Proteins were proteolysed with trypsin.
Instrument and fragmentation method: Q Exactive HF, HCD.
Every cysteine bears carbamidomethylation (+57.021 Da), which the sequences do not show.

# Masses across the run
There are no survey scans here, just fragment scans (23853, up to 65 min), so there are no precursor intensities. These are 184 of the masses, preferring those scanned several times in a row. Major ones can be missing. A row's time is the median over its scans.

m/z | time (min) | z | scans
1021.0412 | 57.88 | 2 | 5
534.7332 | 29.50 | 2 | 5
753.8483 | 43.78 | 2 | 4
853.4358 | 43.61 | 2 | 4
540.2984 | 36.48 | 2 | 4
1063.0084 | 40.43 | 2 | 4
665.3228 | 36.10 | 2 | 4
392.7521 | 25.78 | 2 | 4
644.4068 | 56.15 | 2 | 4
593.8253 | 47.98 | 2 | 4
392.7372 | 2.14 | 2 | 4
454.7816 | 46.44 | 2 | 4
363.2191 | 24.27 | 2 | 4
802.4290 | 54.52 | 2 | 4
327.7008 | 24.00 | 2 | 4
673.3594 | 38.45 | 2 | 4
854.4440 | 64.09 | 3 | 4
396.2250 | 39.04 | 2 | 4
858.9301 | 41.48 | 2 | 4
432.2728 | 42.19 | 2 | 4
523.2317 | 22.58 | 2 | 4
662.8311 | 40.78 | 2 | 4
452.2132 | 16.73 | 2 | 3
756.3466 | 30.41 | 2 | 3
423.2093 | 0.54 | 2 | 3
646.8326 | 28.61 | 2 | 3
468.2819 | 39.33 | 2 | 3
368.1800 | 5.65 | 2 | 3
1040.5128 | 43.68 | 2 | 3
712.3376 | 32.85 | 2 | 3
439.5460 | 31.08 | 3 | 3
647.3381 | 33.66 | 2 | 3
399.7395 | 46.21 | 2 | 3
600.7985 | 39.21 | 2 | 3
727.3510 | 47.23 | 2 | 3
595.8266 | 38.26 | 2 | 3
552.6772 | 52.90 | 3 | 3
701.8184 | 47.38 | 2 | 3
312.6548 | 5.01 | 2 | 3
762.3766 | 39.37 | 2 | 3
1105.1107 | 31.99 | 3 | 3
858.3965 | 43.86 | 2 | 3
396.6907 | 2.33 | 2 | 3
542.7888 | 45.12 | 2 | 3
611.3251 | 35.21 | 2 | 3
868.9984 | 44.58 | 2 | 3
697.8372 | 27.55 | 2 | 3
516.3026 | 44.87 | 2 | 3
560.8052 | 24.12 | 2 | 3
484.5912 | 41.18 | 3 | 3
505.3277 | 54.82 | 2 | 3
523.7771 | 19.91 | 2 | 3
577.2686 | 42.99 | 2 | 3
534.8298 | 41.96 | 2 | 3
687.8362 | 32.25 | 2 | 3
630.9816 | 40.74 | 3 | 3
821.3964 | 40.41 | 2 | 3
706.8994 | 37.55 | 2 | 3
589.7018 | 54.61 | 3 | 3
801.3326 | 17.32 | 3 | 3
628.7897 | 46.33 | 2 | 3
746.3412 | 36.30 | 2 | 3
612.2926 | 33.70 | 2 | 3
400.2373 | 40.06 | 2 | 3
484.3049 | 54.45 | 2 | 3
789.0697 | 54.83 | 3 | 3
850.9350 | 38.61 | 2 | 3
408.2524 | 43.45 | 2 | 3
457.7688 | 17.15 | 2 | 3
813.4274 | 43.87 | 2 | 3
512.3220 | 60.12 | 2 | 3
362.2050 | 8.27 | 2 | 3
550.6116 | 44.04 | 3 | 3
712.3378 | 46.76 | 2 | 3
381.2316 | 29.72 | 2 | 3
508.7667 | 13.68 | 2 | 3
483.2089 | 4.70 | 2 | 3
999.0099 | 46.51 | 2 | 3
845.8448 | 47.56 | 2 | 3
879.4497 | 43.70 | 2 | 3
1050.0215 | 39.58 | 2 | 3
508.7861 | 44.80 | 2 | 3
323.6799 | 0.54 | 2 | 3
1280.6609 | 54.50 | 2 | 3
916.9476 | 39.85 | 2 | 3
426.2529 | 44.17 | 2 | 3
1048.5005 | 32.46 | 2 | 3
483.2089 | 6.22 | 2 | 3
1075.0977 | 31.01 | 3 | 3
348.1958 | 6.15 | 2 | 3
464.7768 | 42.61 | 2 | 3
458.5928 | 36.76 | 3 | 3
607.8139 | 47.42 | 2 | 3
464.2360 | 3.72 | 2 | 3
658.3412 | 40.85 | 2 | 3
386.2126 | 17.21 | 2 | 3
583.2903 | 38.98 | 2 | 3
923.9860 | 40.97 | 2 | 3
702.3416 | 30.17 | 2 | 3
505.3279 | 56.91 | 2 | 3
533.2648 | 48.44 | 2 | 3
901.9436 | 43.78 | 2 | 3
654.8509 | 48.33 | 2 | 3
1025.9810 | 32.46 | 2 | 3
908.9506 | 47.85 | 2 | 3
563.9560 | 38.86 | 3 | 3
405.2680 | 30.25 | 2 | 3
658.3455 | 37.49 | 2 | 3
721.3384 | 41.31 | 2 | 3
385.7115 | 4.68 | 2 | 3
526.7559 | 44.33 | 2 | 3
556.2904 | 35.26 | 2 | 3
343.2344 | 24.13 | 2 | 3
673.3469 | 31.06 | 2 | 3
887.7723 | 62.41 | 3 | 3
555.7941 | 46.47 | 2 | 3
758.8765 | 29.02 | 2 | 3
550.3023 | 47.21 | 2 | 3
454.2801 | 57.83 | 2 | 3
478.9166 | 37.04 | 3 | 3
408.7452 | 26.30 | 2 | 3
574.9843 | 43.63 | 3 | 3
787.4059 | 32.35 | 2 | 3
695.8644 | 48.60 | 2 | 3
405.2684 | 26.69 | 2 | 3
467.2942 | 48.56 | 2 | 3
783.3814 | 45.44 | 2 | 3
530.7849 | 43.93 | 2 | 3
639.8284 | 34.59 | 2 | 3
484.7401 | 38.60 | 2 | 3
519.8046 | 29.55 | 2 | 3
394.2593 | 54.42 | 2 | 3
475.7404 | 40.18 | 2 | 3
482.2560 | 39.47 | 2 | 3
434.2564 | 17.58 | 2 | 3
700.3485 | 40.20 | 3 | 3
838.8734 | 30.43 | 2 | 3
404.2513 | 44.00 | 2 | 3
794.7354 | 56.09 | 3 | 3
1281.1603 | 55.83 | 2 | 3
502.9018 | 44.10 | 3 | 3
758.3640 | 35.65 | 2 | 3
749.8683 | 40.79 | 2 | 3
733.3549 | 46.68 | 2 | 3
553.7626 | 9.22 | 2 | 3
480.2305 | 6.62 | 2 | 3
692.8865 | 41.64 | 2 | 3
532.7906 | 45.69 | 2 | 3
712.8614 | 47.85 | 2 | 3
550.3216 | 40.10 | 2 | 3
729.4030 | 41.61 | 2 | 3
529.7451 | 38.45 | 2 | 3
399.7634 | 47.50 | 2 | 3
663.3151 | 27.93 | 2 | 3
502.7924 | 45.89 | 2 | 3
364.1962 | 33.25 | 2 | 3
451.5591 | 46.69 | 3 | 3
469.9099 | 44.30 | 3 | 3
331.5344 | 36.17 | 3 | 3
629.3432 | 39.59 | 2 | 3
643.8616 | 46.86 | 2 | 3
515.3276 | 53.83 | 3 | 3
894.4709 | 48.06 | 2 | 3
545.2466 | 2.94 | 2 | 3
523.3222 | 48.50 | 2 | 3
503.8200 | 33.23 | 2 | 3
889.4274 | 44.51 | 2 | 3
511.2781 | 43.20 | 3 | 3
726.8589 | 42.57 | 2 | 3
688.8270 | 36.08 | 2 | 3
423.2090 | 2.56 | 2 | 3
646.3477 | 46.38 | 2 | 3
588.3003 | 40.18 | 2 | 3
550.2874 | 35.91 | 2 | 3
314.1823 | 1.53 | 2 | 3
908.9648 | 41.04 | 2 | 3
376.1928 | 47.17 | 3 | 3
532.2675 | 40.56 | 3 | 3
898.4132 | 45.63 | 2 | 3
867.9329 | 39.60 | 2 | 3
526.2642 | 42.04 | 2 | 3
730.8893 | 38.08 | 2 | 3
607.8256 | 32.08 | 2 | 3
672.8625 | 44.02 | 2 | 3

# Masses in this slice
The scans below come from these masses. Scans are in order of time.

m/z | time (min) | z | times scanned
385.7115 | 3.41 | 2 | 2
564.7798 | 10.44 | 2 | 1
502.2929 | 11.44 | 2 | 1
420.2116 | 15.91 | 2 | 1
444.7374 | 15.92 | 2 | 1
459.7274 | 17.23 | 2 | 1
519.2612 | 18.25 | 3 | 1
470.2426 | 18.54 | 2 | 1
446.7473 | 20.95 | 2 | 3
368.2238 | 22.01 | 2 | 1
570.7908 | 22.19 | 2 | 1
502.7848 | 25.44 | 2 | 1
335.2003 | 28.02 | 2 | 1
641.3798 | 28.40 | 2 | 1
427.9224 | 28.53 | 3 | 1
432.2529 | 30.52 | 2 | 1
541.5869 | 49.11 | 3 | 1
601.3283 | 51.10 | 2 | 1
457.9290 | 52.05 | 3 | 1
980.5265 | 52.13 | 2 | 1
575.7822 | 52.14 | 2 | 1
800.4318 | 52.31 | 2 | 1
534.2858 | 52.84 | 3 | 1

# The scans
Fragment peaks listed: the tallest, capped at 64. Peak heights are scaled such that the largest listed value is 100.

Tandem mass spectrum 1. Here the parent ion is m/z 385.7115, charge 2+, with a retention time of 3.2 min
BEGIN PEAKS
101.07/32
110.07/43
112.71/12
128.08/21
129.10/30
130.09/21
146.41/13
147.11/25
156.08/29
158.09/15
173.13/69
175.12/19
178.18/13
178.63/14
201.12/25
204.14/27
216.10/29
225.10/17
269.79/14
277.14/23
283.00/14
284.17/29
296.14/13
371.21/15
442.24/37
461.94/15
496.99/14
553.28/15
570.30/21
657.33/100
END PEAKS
Annotation:
m/z 147.11: y1 +K
m/z 284.17: y2 +H
m/z 371.21: y3 +S
m/z 442.24: y4 +A
m/z 570.30: y5 +Q
m/z 657.33: y6 +S
m/z 201.12: b2 +LS
m/z 129.10: y1-H2O
m/z 130.09: y1-NH3
m/z 553.28: y5-NH3
m/z 277.14: y5-NH3^2+
m/z 173.13: a2
m/z 216.10: internal SQ
m/z 225.10: internal SH
m/z 296.14: internal ASH
m/z 101.07: immonium Q
m/z 110.07: immonium H
Proposed sequence: LSQASHK
Confidence in the match: 99%
Other possibilities: nothing close

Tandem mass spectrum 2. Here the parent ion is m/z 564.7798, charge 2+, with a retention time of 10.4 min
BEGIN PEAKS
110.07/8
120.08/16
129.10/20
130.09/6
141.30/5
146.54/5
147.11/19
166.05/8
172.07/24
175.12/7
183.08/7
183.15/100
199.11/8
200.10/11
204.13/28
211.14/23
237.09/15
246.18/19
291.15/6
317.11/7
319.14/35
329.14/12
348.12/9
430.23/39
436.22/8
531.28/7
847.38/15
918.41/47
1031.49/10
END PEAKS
Annotation:
m/z 147.11: y1 +K
m/z 204.13: y2 +G
m/z 430.23: y4 +PE
m/z 531.28: y5 +T
m/z 847.38: y8 +SND
m/z 918.41: y9 +A
m/z 1031.49: y10 +I
m/z 211.14: b2 +PI
m/z 129.10: y1-H2O
m/z 130.09: y1-NH3
m/z 183.15: a2
m/z 199.11: internal TP
m/z 317.11: internal SND
Proposed sequence: PIASNDTPEGK
Confidence in the match: 99%
Other possibilities: nothing close

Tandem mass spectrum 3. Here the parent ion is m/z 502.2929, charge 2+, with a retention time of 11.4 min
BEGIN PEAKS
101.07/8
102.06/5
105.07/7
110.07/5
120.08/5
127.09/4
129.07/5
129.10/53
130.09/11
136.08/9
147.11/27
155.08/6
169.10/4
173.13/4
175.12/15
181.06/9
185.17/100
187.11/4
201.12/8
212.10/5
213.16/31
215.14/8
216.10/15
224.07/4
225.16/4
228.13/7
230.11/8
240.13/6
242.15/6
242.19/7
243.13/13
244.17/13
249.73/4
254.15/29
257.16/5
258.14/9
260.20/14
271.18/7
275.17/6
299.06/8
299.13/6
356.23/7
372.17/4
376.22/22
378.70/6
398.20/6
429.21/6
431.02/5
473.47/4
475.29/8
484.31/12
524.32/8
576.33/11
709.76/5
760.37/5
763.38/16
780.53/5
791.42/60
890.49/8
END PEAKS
Annotation:
m/z 147.11: y1 +K
m/z 275.17: y2 +Q
m/z 376.22: y3 +T
m/z 475.29: y4 +V
m/z 576.33: y5 +T
m/z 791.42: y7 +SQ
m/z 890.49: y8 +V
m/z 213.16: b2 +LV
m/z 129.10: y1-H2O
m/z 130.09: y1-NH3
m/z 257.16: y2-H2O
m/z 258.14: y2-NH3
m/z 185.17: a2
m/z 169.10: internal VS-H2O
m/z 173.13: internal TV-CO
m/z 187.11: internal VS
m/z 201.12: internal TV
m/z 212.10: internal QT-H2O
m/z 216.10: internal SQ
m/z 230.11: internal QT
m/z 101.07: immonium Q
Proposed sequence: LVSQTVTQK
Confidence in the match: 99%
Other possibilities: nothing close

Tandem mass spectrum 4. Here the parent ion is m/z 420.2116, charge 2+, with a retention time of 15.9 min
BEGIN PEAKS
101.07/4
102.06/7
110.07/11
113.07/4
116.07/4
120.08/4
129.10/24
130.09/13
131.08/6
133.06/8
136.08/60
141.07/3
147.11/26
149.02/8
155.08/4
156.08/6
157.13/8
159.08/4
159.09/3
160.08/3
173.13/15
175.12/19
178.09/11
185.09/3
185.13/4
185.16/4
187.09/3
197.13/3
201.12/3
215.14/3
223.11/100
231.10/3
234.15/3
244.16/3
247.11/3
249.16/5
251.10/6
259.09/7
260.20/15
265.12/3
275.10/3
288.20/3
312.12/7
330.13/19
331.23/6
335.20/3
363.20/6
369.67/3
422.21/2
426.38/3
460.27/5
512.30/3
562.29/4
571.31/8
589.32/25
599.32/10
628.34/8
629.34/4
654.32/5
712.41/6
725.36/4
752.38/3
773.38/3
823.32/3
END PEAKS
Annotation:
m/z 147.11: y1 +K
m/z 260.20: y2 +I
m/z 331.23: y3 +A
m/z 460.27: y4 +E
m/z 589.32: y5 +E
m/z 752.38: y6 +Y
m/z 251.10: b2 +SY
m/z 129.10: y1-H2O
m/z 130.09: y1-NH3
m/z 571.31: y5-H2O
m/z 223.11: a2
m/z 157.13: internal AI-CO
m/z 185.13: internal AI
m/z 231.10: internal EE-CO
m/z 259.09: internal EE
m/z 312.12: internal EEA-H2O
m/z 330.13: internal EEA
m/z 102.06: immonium E
m/z 136.08: immonium Y
Proposed sequence: SYEEAIK
Confidence in the match: 99%
Other possibilities: nothing close

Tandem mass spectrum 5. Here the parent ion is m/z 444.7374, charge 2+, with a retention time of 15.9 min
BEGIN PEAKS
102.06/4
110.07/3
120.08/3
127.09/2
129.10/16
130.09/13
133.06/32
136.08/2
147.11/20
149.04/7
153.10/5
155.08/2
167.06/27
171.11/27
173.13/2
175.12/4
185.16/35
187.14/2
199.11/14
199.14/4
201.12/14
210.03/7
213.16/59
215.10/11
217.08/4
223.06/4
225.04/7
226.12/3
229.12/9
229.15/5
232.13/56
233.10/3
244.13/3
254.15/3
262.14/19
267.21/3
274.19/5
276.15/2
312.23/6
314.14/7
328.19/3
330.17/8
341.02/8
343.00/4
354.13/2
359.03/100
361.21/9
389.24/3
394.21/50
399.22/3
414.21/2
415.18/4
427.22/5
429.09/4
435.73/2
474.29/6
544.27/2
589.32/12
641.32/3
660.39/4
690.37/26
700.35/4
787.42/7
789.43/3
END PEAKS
Annotation:
m/z 147.11: y1 +K
m/z 262.14: y2 +D
m/z 361.21: y3 +V
m/z 474.29: y4 +I
m/z 589.32: y5 +D
m/z 690.37: y6 +T
m/z 787.42: y7 +P
m/z 394.21: y7^2+
m/z 199.11: b2 +TP
m/z 415.18: b4 +TD
m/z 129.10: y1-H2O
m/z 130.09: y1-NH3
m/z 244.13: y2-H2O
m/z 171.11: a2
m/z 435.73: parent-H2O^2+
m/z 314.14: internal PTD
m/z 328.19: internal DIV
m/z 330.17: internal TDI
m/z 427.22: internal PTDI
m/z 641.32: internal PTDIVD
Proposed sequence: TPTDIVDK
Confidence in the match: 99%
Other possibilities: nothing close

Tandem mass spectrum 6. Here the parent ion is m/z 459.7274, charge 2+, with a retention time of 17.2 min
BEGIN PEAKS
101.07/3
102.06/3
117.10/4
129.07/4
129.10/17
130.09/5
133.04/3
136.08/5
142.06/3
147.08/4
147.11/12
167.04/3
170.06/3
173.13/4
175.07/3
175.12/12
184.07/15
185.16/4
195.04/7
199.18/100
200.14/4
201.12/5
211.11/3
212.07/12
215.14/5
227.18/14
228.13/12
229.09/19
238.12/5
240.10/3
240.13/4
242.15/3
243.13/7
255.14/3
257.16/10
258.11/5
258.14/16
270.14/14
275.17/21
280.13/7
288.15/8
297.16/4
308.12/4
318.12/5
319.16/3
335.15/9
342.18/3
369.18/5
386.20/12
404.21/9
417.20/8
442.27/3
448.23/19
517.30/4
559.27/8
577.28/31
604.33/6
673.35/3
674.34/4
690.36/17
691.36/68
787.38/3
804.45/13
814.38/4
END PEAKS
Annotation:
m/z 175.12: y1 +R
m/z 335.15: y2 +C
m/z 448.23: y3 +I
m/z 577.28: y4 +E
m/z 690.36: y5 +I
m/z 229.09: b2 +NN
m/z 342.18: b3 +I
m/z 318.12: y2-NH3
m/z 559.27: y4-H2O
m/z 787.38: y6-NH3
m/z 212.07: b2-NH3
m/z 102.06: immonium E
m/z 133.04: immonium C(cam)
Proposed sequence: NNIEICR
Confidence in the match: 98%
Other possibilities: nothing close

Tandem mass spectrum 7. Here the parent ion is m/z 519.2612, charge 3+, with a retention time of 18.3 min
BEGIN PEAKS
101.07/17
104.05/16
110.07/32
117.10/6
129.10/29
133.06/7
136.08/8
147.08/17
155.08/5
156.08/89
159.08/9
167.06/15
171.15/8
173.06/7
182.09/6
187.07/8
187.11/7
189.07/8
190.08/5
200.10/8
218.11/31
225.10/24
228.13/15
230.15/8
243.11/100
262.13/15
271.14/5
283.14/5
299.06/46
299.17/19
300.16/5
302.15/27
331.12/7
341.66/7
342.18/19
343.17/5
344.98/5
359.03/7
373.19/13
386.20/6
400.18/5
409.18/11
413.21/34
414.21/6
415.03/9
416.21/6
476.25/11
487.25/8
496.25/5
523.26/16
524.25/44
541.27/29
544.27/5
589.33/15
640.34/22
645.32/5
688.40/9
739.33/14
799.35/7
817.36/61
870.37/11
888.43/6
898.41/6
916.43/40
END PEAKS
Annotation:
m/z 156.08: y1 +H
m/z 243.11: y2 +S
m/z 342.18: y3 +V
m/z 413.21: y4 +A
m/z 541.27: y5 +Q
m/z 271.14: y5^2+
m/z 640.34: y6 +V
m/z 230.15: b2 +TK
m/z 416.21: b4 +GE
m/z 487.25: b5 +A
m/z 544.27: b6 +G
m/z 645.32: b7 +T
m/z 817.36: b9 +GD
m/z 409.18: b9^2+
m/z 916.43: b10 +V
m/z 225.10: y2-H2O
m/z 523.26: y5-H2O
m/z 524.25: y5-NH3
m/z 262.13: y5-H2O^2+
m/z 799.35: b9-H2O
m/z 400.18: b9-H2O^2+
m/z 898.41: b10-H2O
m/z 159.08: internal GT
m/z 173.06: internal GD
m/z 187.07: internal GE
m/z 187.11: internal VS
m/z 200.10: internal QA
m/z 228.13: internal VQ
m/z 299.17: internal VQA
m/z 331.12: internal GTGD
m/z 386.20: internal KGEA
m/z 101.07: immonium Q
m/z 110.07: immonium H
Proposed sequence: TKGEAGTGDVVQAVSH
Confidence in the match: 99%
Other possibilities: nothing close

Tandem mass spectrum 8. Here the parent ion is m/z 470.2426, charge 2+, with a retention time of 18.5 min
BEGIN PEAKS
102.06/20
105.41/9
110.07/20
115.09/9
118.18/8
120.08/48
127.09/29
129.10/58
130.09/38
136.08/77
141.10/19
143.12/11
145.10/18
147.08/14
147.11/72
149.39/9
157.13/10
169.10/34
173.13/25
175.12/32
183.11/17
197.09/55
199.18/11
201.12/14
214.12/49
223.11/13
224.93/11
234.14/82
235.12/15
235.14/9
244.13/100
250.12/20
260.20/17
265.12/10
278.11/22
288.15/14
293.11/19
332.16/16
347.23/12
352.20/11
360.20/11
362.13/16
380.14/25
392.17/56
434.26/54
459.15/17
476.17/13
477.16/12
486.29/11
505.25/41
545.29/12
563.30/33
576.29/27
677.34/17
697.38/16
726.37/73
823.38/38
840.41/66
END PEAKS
Annotation:
m/z 147.11: y1 +K
m/z 234.14: y2 +S
m/z 347.23: y3 +I
m/z 434.26: y4 +S
m/z 563.30: y5 +E
m/z 726.37: y6 +Y
m/z 840.41: y7 +N
m/z 214.12: b2 +VN
m/z 129.10: y1-H2O
m/z 130.09: y1-NH3
m/z 823.38: y7-NH3
m/z 197.09: b2-NH3
m/z 173.13: internal SI-CO
m/z 183.11: internal SI-H2O
m/z 201.12: internal SI
m/z 250.12: internal NY-CO
m/z 265.12: internal YE-CO
m/z 278.11: internal NY
m/z 293.11: internal YE
m/z 362.13: internal YES-H2O
m/z 380.14: internal YES
m/z 102.06: immonium E
m/z 136.08: immonium Y
Proposed sequence: VNYESISK
Confidence in the match: 99%
Other possibilities: nothing close
Likely co-fragmented peptide: APHPTAGVTAIGCR/3 at m/z 469.91, with b2 169.10, y1 175.12, y3 392.17, y4 505.25, y5 576.29, y6 677.34

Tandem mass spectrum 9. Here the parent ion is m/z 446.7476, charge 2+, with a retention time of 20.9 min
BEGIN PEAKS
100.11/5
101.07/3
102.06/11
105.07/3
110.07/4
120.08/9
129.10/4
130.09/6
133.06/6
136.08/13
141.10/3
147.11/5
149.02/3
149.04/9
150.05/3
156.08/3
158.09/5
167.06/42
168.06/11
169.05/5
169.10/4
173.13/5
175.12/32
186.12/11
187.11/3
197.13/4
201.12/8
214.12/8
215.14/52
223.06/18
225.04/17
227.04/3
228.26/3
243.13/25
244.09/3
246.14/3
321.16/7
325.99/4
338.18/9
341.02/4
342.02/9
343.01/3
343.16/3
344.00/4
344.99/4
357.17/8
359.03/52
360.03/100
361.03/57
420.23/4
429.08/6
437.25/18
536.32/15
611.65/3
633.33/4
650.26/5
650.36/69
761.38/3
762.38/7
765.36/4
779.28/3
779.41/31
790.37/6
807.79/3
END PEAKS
Annotation:
m/z 175.12: y1 +R
m/z 338.18: y2 +Y
m/z 437.25: y3 +V
m/z 536.32: y4 +V
m/z 650.36: y5 +N
m/z 779.41: y6 +E
m/z 243.13: b2 +LE
m/z 357.17: b3 +N
m/z 158.09: y1-NH3
m/z 321.16: y2-NH3
m/z 420.23: y3-NH3
m/z 633.33: y5-NH3
m/z 762.38: y6-NH3
m/z 215.14: a2
m/z 343.16: internal ENV
m/z 102.06: immonium E
m/z 136.08: immonium Y
Proposed sequence: LENVVYR
Confidence in the match: 99%
Other possibilities: nothing close

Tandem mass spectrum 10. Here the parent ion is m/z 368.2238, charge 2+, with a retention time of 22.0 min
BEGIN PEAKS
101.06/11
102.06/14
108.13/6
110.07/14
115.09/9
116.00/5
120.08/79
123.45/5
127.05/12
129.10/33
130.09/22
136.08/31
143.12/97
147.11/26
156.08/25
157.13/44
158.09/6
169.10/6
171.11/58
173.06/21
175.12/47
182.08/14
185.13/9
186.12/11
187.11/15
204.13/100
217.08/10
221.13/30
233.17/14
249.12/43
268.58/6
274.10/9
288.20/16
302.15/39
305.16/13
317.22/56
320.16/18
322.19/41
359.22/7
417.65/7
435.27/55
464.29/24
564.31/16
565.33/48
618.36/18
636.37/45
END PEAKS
Annotation:
m/z 147.11: y1 +K
m/z 204.13: y2 +G
m/z 317.22: y3 +I
m/z 464.29: y4 +F
m/z 565.33: y5 +T
m/z 636.37: y6 +A
m/z 171.11: b2 +VA
m/z 129.10: y1-H2O
m/z 130.09: y1-NH3
m/z 186.12: y2-H2O
m/z 187.11: y2-NH3
m/z 618.36: y6-H2O
m/z 143.12: a2
m/z 221.13: internal TF-CO
m/z 249.12: internal TF
m/z 302.15: internal ATF-H2O
m/z 320.16: internal ATF
m/z 120.08: immonium F
Proposed sequence: VATFIGK
Confidence in the match: 99%
Other possibilities: nothing close

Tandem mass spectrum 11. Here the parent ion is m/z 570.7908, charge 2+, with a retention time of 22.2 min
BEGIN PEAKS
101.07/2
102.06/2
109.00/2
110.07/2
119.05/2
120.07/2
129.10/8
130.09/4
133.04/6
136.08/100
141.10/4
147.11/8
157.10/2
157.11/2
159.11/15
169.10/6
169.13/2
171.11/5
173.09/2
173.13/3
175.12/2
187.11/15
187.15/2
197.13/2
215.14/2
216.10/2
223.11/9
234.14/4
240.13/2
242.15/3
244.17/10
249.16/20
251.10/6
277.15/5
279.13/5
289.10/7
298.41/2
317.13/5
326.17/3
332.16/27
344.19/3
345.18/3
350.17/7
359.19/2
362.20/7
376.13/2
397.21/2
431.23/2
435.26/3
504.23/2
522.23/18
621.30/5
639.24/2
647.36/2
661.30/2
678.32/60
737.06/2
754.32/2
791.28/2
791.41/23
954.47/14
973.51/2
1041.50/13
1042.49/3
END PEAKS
Annotation:
m/z 147.11: y1 +K
m/z 234.14: y2 +S
m/z 362.20: y3 +Q
m/z 522.23: y4 +C
m/z 621.30: y5 +V
m/z 678.32: y6 +G
m/z 791.41: y7 +I
m/z 954.47: y8 +Y
m/z 1041.50: y9 +S
m/z 187.11: b2 +VS
m/z 350.17: b3 +Y
m/z 129.10: y1-H2O
m/z 130.09: y1-NH3
m/z 344.19: y3-H2O
m/z 345.18: y3-NH3
m/z 504.23: y4-H2O
m/z 661.30: y6-NH3
m/z 169.10: b2-H2O
m/z 332.16: b3-H2O
m/z 159.11: a2
m/z 157.10: internal GV
m/z 171.11: internal IG
m/z 223.11: internal SY-CO
m/z 249.16: internal YI-CO
m/z 251.10: internal SY
m/z 277.15: internal YI
m/z 289.10: internal CQ
m/z 317.13: internal GVC
m/z 376.13: internal CQS
m/z 101.07: immonium Q
m/z 133.04: immonium C(cam)
m/z 136.08: immonium Y
Proposed sequence: VSYIGVCQSK
Confidence in the match: 99%
Other possibilities: nothing close

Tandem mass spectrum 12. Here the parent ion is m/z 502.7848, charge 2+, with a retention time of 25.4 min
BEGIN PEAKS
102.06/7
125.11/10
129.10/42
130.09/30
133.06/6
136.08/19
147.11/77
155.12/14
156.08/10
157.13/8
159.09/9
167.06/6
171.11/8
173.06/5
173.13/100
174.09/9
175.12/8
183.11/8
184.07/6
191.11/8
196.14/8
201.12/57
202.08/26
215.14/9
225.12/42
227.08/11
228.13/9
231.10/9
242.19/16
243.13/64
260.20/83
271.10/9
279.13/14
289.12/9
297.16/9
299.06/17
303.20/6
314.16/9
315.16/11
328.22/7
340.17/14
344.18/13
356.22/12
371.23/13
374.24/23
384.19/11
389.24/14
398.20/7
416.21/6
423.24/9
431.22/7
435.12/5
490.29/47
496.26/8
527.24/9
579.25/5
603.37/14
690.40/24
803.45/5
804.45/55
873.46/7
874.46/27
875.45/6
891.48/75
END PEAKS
Annotation:
m/z 147.11: y1 +K
m/z 260.20: y2 +L
m/z 389.24: y3 +E
m/z 490.29: y4 +T
m/z 603.37: y5 +I
m/z 690.40: y6 +S
m/z 804.45: y7 +N
m/z 891.48: y8 +S
m/z 201.12: b2 +LS
m/z 315.16: b3 +N
m/z 129.10: y1-H2O
m/z 130.09: y1-NH3
m/z 242.19: y2-H2O
m/z 371.23: y3-H2O
m/z 873.46: y8-H2O
m/z 874.46: y8-NH3
m/z 183.11: b2-H2O
m/z 297.16: b3-H2O
m/z 384.19: b4-H2O
m/z 173.13: a2
m/z 174.09: internal SN-CO
m/z 184.07: internal SN-H2O
m/z 202.08: internal SN
m/z 215.14: internal IT
m/z 225.12: internal EL-H2O
m/z 231.10: internal TE
m/z 243.13: internal EL
m/z 271.10: internal SNS-H2O
m/z 289.12: internal SNS
m/z 344.18: internal ITE
m/z 416.21: internal NSIT
m/z 431.22: internal SITE
m/z 102.06: immonium E
Proposed sequence: LSNSITELK
Confidence in the match: 99%
Other possibilities: nothing close

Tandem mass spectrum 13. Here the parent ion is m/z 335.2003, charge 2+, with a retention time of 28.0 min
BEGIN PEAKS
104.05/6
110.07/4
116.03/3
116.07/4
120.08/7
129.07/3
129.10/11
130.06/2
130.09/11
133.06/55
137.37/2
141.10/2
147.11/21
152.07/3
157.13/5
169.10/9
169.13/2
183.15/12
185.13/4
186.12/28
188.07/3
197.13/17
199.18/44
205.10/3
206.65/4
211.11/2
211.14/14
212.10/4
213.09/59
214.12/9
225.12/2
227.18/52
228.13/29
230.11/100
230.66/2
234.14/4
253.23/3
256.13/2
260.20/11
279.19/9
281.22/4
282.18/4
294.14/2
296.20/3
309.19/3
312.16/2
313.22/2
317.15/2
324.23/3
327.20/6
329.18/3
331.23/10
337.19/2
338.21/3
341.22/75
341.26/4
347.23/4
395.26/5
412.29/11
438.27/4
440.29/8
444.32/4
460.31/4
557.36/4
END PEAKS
Annotation:
m/z 147.11: y1 +K
m/z 341.22: y3 +PP
m/z 440.29: y4 +V
m/z 129.07: b2 +GA
m/z 230.11: b3 +T
m/z 329.18: b4 +V
m/z 129.10: y1-H2O
m/z 130.09: y1-NH3
m/z 212.10: b3-H2O
Proposed sequence: GATVPPK
Confidence in the match: 35%
Other possibilities: something else 65%

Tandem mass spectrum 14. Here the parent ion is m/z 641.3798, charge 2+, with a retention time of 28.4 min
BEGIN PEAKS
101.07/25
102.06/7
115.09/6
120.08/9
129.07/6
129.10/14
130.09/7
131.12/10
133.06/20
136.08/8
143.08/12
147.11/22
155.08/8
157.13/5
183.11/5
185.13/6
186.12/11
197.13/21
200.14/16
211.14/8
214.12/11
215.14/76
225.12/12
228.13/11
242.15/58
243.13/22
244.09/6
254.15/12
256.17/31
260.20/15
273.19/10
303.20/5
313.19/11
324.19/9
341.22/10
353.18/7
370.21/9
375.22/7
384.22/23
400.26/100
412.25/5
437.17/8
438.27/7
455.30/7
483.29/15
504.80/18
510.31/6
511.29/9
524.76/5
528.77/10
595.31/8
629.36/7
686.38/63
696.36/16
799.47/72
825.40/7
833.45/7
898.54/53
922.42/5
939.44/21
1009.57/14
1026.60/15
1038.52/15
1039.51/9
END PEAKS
Annotation:
m/z 147.11: y1 +K
m/z 303.20: y3 +GV
m/z 400.26: y4 +P
m/z 629.36: y6 +TQ
m/z 686.38: y7 +G
m/z 799.47: y8 +I
m/z 898.54: y9 +V
m/z 1026.60: y10 +Q
m/z 143.08: b2 +AA
m/z 256.17: b3 +I
m/z 384.22: b4 +Q
m/z 483.29: b5 +V
m/z 129.10: y1-H2O
m/z 130.09: y1-NH3
m/z 511.29: y5-NH3
m/z 1009.57: y10-NH3
m/z 504.80: y10-H2O^2+
m/z 115.09: a2
m/z 455.30: a5
m/z 155.08: internal PG
m/z 157.13: internal AI-CO
m/z 185.13: internal AI
m/z 200.14: internal QV-CO
m/z 228.13: internal QV
m/z 242.15: internal IQ
m/z 254.15: internal PGV
m/z 313.19: internal AIQ
m/z 341.22: internal IQV
m/z 412.25: internal AIQV
m/z 101.07: immonium Q
Proposed sequence: AAIQVIGTQPGVK
Confidence in the match: 99%
Other possibilities: nothing close

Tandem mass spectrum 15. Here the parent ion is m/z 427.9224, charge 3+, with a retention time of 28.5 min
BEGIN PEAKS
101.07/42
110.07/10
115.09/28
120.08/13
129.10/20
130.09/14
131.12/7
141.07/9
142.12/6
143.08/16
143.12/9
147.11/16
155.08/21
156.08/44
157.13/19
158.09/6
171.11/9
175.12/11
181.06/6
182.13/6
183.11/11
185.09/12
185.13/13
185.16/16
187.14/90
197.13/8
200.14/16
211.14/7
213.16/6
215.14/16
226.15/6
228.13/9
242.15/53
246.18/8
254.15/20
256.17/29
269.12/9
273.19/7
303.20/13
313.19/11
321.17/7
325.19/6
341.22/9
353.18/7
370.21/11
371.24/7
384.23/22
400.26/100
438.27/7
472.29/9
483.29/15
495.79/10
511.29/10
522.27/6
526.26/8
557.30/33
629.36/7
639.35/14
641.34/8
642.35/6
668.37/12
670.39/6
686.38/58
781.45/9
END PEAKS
The same neutral mass as scan 14, at another charge and at about the same time. Shared peaks include scan 14's b3, b4, b5, y1, y3, y4, y6 and y7.
Annotation:
m/z 147.11: y1 +K
m/z 246.18: y2 +V
m/z 303.20: y3 +G
m/z 400.26: y4 +P
m/z 629.36: y6 +TQ
m/z 686.38: y7 +G
m/z 143.08: b2 +AA
m/z 256.17: b3 +I
m/z 384.23: b4 +Q
m/z 483.29: b5 +V
m/z 129.10: y1-H2O
m/z 130.09: y1-NH3
m/z 511.29: y5-NH3
m/z 668.37: y7-H2O
m/z 781.45: y8-H2O
m/z 115.09: a2
m/z 254.15: internal PGV
m/z 313.19: internal AIQ
m/z 341.22: internal IQV
m/z 101.07: immonium Q
Proposed sequence: AAIQVIGTQPGVK
Confidence in the match: 99%
Other possibilities: nothing close

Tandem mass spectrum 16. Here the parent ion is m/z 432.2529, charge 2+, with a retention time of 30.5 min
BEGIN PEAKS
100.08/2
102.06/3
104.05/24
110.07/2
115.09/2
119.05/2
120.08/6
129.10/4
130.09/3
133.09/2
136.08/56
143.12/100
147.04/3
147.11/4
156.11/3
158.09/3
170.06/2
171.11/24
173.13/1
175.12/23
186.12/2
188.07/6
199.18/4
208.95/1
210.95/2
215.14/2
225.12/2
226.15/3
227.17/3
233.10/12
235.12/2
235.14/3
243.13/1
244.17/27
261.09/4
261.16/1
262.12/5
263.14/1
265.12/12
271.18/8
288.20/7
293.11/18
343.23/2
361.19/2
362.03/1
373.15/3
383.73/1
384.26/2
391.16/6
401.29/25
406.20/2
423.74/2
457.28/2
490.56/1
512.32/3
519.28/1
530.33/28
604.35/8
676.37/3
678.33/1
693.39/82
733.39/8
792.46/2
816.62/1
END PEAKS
Annotation: no ion series assigned
Proposed sequence: no peptide assigned

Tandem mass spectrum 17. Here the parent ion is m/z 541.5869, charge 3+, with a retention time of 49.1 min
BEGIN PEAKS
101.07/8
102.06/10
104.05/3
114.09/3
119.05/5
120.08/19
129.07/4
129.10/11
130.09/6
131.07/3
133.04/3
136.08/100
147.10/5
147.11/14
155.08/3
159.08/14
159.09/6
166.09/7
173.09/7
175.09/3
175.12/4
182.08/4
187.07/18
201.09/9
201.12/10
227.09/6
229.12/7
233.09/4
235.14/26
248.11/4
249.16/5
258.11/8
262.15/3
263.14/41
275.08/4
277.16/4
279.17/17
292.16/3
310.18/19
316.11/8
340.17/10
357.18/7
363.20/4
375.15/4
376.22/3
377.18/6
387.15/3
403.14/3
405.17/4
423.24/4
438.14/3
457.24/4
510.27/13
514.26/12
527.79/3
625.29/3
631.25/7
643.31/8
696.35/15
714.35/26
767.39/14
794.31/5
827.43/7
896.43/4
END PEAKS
Annotation:
m/z 147.11: y1 +K
m/z 310.18: y2 +Y
m/z 457.24: y3 +F
m/z 514.26: y4 +G
m/z 643.31: y5 +E
m/z 714.35: y6 +A
m/z 827.43: y7 +L
m/z 229.12: b2 +VE
m/z 357.18: b3 +Q
m/z 631.25: b5 +CN
m/z 794.31: b6 +Y
m/z 129.10: y1-H2O
m/z 130.09: y1-NH3
m/z 292.16: y2-H2O
m/z 625.29: y5-H2O
m/z 201.12: a2
m/z 159.08: internal EG-CO
m/z 173.09: internal AE-CO
m/z 187.07: internal EG
m/z 201.09: internal AE
m/z 249.16: internal YL-CO
m/z 258.11: internal EQ
m/z 275.08: internal CN
m/z 277.16: internal YL
m/z 403.14: internal QCN
m/z 405.17: internal AEGF
m/z 438.14: internal CNY
m/z 101.07: immonium Q
m/z 102.06: immonium E
m/z 120.08: immonium F
m/z 133.04: immonium C(cam)
m/z 136.08: immonium Y
Proposed sequence: VEQCNYLAEGFYK with an M+2 precursor
Confidence in the match: 99%
Other possibilities: nothing close

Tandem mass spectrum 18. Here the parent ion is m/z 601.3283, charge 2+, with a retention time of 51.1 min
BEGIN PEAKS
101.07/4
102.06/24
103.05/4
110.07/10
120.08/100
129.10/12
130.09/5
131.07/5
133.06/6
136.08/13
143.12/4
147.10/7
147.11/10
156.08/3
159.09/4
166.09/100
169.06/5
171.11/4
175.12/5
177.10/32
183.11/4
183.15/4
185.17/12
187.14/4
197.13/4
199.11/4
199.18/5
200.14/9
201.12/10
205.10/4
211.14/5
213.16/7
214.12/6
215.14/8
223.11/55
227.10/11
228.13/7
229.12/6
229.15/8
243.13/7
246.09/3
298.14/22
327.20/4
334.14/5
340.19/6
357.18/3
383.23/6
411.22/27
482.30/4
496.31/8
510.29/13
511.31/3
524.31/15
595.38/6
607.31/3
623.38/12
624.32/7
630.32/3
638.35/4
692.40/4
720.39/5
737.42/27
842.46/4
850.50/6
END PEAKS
Annotation:
m/z 166.09: y1 +F
m/z 223.11: y2 +G
m/z 211.14: b2 +LP
m/z 340.19: b3 +E
m/z 411.22: b4 +A
m/z 524.31: b5 +L
m/z 623.38: b6 +V
m/z 737.42: b7 +N
m/z 850.50: b8 +I
m/z 205.10: y2-H2O
m/z 334.14: y3-H2O
m/z 720.39: b7-NH3
m/z 183.15: a2
m/z 383.23: a4
m/z 496.31: a5
m/z 595.38: a6
m/z 185.17: internal LV-CO
m/z 199.11: internal PE-CO
m/z 200.14: internal NI-CO
m/z 213.16: internal LV
m/z 214.12: internal VN
m/z 215.14: internal IE-CO
m/z 227.10: internal PE
m/z 228.13: internal NI
m/z 243.13: internal IE
m/z 298.14: internal PEA
m/z 327.20: internal LVN
m/z 357.18: internal NIE
m/z 510.29: internal PEALV
m/z 102.06: immonium E
m/z 120.08: immonium F
Proposed sequence: LPEALVNIEGF
Confidence in the match: 99%
Other possibilities: nothing close

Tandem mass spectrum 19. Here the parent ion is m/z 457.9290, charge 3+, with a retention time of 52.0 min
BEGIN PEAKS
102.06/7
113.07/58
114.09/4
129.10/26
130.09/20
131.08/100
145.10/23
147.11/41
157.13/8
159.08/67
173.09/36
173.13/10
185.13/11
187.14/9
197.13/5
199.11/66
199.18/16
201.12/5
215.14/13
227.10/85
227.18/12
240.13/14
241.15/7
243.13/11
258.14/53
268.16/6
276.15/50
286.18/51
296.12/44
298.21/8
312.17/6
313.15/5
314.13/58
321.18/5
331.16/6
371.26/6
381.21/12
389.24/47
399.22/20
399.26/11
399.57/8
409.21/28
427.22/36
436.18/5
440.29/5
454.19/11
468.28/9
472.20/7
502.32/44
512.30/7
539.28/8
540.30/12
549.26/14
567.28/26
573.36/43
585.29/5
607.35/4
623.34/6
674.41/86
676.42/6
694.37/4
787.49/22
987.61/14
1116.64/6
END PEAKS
Annotation:
m/z 147.11: y1 +K
m/z 276.15: y2 +E
m/z 389.24: y3 +I
m/z 502.32: y4 +L
m/z 573.36: y5 +A
m/z 674.41: y6 +T
m/z 787.49: y7 +I
m/z 987.61: y9 +SI
m/z 1116.64: y10 +E
m/z 607.35: y11^2+ +P
m/z 159.08: b2 +GT
m/z 472.20: b5 +PES
m/z 585.29: b6 +I
m/z 129.10: y1-H2O
m/z 130.09: y1-NH3
m/z 258.14: y2-H2O
m/z 454.19: b5-H2O
m/z 567.28: b6-H2O
m/z 131.08: a2
m/z 145.10: internal TA-CO
m/z 157.13: internal AL-CO
m/z 173.09: internal TA
m/z 173.13: internal SI-CO
m/z 185.13: internal AL
m/z 187.14: internal IT-CO
m/z 197.13: internal IT-H2O
m/z 199.11: internal TP
m/z 199.18: internal II-CO
m/z 201.12: internal SI
m/z 215.14: internal IT
m/z 227.10: internal PE
m/z 227.18: internal II
m/z 243.13: internal IE
m/z 268.16: internal ITA-H2O
m/z 286.18: internal ITA
m/z 296.12: internal PES-H2O
m/z 298.21: internal ALI
m/z 314.13: internal PES
m/z 399.26: internal IITA
m/z 427.22: internal PESI
m/z 540.30: internal PESII
m/z 102.06: immonium E
Proposed sequence: GTPESIITALIEK
Confidence in the match: 99%
Other possibilities: nothing close

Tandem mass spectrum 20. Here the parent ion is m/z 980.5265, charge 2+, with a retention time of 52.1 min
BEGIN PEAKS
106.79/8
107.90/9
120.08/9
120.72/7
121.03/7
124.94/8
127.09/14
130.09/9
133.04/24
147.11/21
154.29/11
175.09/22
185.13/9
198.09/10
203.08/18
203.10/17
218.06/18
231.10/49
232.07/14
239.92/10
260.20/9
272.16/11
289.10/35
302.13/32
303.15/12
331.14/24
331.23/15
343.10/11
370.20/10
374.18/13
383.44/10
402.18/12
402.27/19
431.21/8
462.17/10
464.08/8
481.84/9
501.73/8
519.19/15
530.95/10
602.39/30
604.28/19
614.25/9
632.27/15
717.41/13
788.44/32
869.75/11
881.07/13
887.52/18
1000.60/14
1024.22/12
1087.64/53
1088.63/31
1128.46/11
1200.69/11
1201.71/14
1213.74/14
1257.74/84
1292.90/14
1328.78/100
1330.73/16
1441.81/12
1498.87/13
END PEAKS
Annotation:
m/z 147.11: y1 +K
m/z 260.20: y2 +I
m/z 331.23: y3 +A
m/z 402.27: y4 +A
m/z 602.39: y6 +SL
m/z 717.41: y7 +D
m/z 788.44: y8 +A
m/z 887.52: y9 +V
m/z 1000.60: y10 +I
m/z 1087.64: y11 +S
m/z 1257.74: y13 +GL
m/z 1328.78: y14 +A
m/z 1498.87: y16 +GI
m/z 231.10: b2 +TE
m/z 302.13: b3 +A
m/z 462.17: b4 +C
m/z 519.19: b5 +G
m/z 632.27: b6 +I
m/z 130.09: y1-NH3
m/z 203.10: a2
m/z 185.13: internal IA
m/z 218.06: internal CG
m/z 232.07: internal AC
m/z 272.16: internal SLA
m/z 289.10: internal ACG
m/z 331.14: internal CGI
m/z 402.18: internal ACGI
m/z 133.04: immonium C(cam)
Proposed sequence: TEACGIAGLSIVADSLAAIK
Confidence in the match: 99%
Other possibilities: nothing close

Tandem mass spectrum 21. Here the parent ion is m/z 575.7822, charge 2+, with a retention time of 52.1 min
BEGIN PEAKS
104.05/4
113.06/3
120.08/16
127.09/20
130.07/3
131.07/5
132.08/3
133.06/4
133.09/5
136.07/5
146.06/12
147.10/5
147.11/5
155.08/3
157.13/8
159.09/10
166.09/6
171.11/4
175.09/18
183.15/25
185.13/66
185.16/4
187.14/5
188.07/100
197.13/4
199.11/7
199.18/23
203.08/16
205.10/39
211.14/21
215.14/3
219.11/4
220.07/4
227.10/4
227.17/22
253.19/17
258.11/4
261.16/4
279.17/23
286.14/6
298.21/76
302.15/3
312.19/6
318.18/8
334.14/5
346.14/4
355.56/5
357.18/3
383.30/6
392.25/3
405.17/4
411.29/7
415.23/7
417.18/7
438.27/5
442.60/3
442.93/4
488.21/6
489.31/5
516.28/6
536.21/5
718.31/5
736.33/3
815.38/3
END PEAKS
Annotation:
m/z 205.10: y1 +W
m/z 318.18: y2 +I
m/z 415.23: y3 +P
m/z 516.28: y4 +T
m/z 203.08: b2 +AM
m/z 302.15: b3 +V
m/z 417.18: b4 +D
m/z 488.21: b5 +A
m/z 736.33: b7 +FT
m/z 718.31: b7-H2O
m/z 815.38: b8-H2O
m/z 175.09: a2
m/z 286.14: internal VDA
m/z 312.19: internal TPI
m/z 334.14: internal DAF
m/z 346.14: internal MVD
m/z 104.05: immonium M
m/z 120.08: immonium F
m/z 159.09: immonium W
Proposed sequence: AMVDAFTPIW
Confidence in the match: 99%
Other possibilities: nothing close

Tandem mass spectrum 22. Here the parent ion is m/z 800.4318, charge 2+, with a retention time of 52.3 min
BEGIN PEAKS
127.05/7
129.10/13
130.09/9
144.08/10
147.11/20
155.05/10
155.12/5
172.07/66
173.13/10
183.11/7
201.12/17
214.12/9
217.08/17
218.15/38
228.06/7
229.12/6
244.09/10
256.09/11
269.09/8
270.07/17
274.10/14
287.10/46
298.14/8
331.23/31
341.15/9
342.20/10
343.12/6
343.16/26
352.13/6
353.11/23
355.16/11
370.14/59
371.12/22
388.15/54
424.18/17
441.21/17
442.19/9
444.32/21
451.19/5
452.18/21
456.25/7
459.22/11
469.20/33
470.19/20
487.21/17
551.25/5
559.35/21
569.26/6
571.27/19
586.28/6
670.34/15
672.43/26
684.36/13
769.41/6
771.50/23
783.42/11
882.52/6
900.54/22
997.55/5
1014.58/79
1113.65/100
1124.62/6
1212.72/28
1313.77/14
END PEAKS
Annotation:
m/z 147.11: y1 +K
m/z 218.15: y2 +A
m/z 331.23: y3 +I
m/z 444.32: y4 +I
m/z 559.35: y5 +D
m/z 672.43: y6 +L
m/z 771.50: y7 +V
m/z 900.54: y8 +E
m/z 1014.58: y9 +N
m/z 1113.65: y10 +V
m/z 1212.72: y11 +V
m/z 1313.77: y12 +T
m/z 172.07: b2 +NG
m/z 287.10: b3 +D
m/z 388.15: b4 +T
m/z 487.21: b5 +V
m/z 586.28: b6 +V
m/z 129.10: y1-H2O
m/z 130.09: y1-NH3
m/z 201.12: y2-NH3
m/z 997.55: y9-NH3
m/z 155.05: b2-NH3
m/z 269.09: b3-H2O
m/z 270.07: b3-NH3
m/z 370.14: b4-H2O
m/z 371.12: b4-NH3
m/z 469.20: b5-H2O
m/z 470.19: b5-NH3
m/z 569.26: b6-NH3
m/z 144.08: a2
m/z 459.22: a5
m/z 214.12: internal VN
m/z 217.08: internal DT
m/z 229.12: internal EV
m/z 244.09: internal NE
m/z 256.09: internal GDT-H2O
m/z 274.10: internal GDT
m/z 342.20: internal EVL
m/z 343.16: internal VNE
m/z 456.25: internal NEVL
Proposed sequence: NGDTVVNEVLDIIAK
Confidence in the match: 99%
Other possibilities: nothing close

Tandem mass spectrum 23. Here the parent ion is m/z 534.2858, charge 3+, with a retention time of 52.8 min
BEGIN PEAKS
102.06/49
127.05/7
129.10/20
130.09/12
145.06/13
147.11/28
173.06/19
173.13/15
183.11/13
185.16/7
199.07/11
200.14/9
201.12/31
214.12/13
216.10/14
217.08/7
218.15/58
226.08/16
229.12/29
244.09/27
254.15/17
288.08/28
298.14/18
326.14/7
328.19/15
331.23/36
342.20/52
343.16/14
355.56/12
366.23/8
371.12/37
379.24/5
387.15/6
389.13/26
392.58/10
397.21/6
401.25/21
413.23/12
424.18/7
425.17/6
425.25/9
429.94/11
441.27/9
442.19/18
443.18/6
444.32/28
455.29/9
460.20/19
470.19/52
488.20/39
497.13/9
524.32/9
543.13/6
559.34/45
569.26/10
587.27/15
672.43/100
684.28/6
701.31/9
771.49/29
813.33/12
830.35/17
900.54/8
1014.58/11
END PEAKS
Against scan 22, this peptide measures about 0.99 Da heavier. The peaks in common include scan 22's y2, y3, y4, y5, y6, y7, y8 and y9. Shifted by that mass: scan 22's b2 to 173.06, b3 to 288.08, b4 to 389.13, b5 to 488.20, b6 to 587.27.
Annotation:
m/z 147.11: y1 +K
m/z 218.15: y2 +A
m/z 331.23: y3 +I
m/z 444.32: y4 +I
m/z 559.34: y5 +D
m/z 672.43: y6 +L
m/z 771.49: y7 +V
m/z 900.54: y8 +E
m/z 1014.58: y9 +N
m/z 173.06: b2 +N[+0.9840]G
m/z 288.08: b3 +D
m/z 389.13: b4 +T
m/z 488.20: b5 +V
m/z 587.27: b6 +V
m/z 701.31: b7 +N
m/z 830.35: b8 +E
m/z 129.10: y1-H2O
m/z 130.09: y1-NH3
m/z 200.14: y2-H2O
m/z 201.12: y2-NH3
m/z 371.12: b4-H2O
m/z 470.19: b5-H2O
m/z 569.26: b6-H2O
m/z 684.28: b7-NH3
m/z 813.33: b8-NH3
m/z 145.06: a2
m/z 460.20: a5
m/z 199.07: internal DT-H2O
m/z 214.12: internal VN
m/z 216.10: internal NE-CO
m/z 217.08: internal DT
m/z 226.08: internal NE-H2O
m/z 229.12: internal EV
m/z 244.09: internal NE
m/z 328.19: internal VLD
m/z 342.20: internal EVL
m/z 343.16: internal VNE
m/z 441.27: internal VLDI
m/z 455.29: internal LDII
m/z 102.06: immonium E
Proposed sequence: N[+0.9840]GDTVVNEVLDIIAK
Confidence in the match: 99%
Other possibilities: nothing close

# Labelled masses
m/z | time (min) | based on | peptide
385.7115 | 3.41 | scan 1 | LSQASHK
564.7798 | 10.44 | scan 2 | PIASNDTPEGK
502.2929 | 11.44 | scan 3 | LVSQTVTQK
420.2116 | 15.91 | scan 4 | SYEEAIK
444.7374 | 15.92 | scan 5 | TPTDIVDK
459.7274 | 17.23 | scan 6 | NNIEICR
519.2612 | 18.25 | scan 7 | TKGEAGTGDVVQAVSH
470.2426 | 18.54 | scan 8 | VNYESISK
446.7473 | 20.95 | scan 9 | LENVVYR
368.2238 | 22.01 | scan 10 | VATFIGK
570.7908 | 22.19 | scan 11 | VSYIGVCQSK
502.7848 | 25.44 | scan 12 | LSNSITELK
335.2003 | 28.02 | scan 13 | GATVPPK (only a guess)
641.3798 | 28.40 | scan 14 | AAIQVIGTQPGVK
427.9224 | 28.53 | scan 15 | AAIQVIGTQPGVK
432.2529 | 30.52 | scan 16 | unlabelled
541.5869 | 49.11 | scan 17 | VEQCNYLAEGFYK with an M+2 precursor
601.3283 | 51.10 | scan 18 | LPEALVNIEGF
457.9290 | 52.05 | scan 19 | GTPESIITALIEK
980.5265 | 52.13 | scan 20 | TEACGIAGLSIVADSLAAIK
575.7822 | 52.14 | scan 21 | AMVDAFTPIW
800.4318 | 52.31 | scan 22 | NGDTVVNEVLDIIAK
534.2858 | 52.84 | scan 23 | N[+0.9840]GDTVVNEVLDIIAK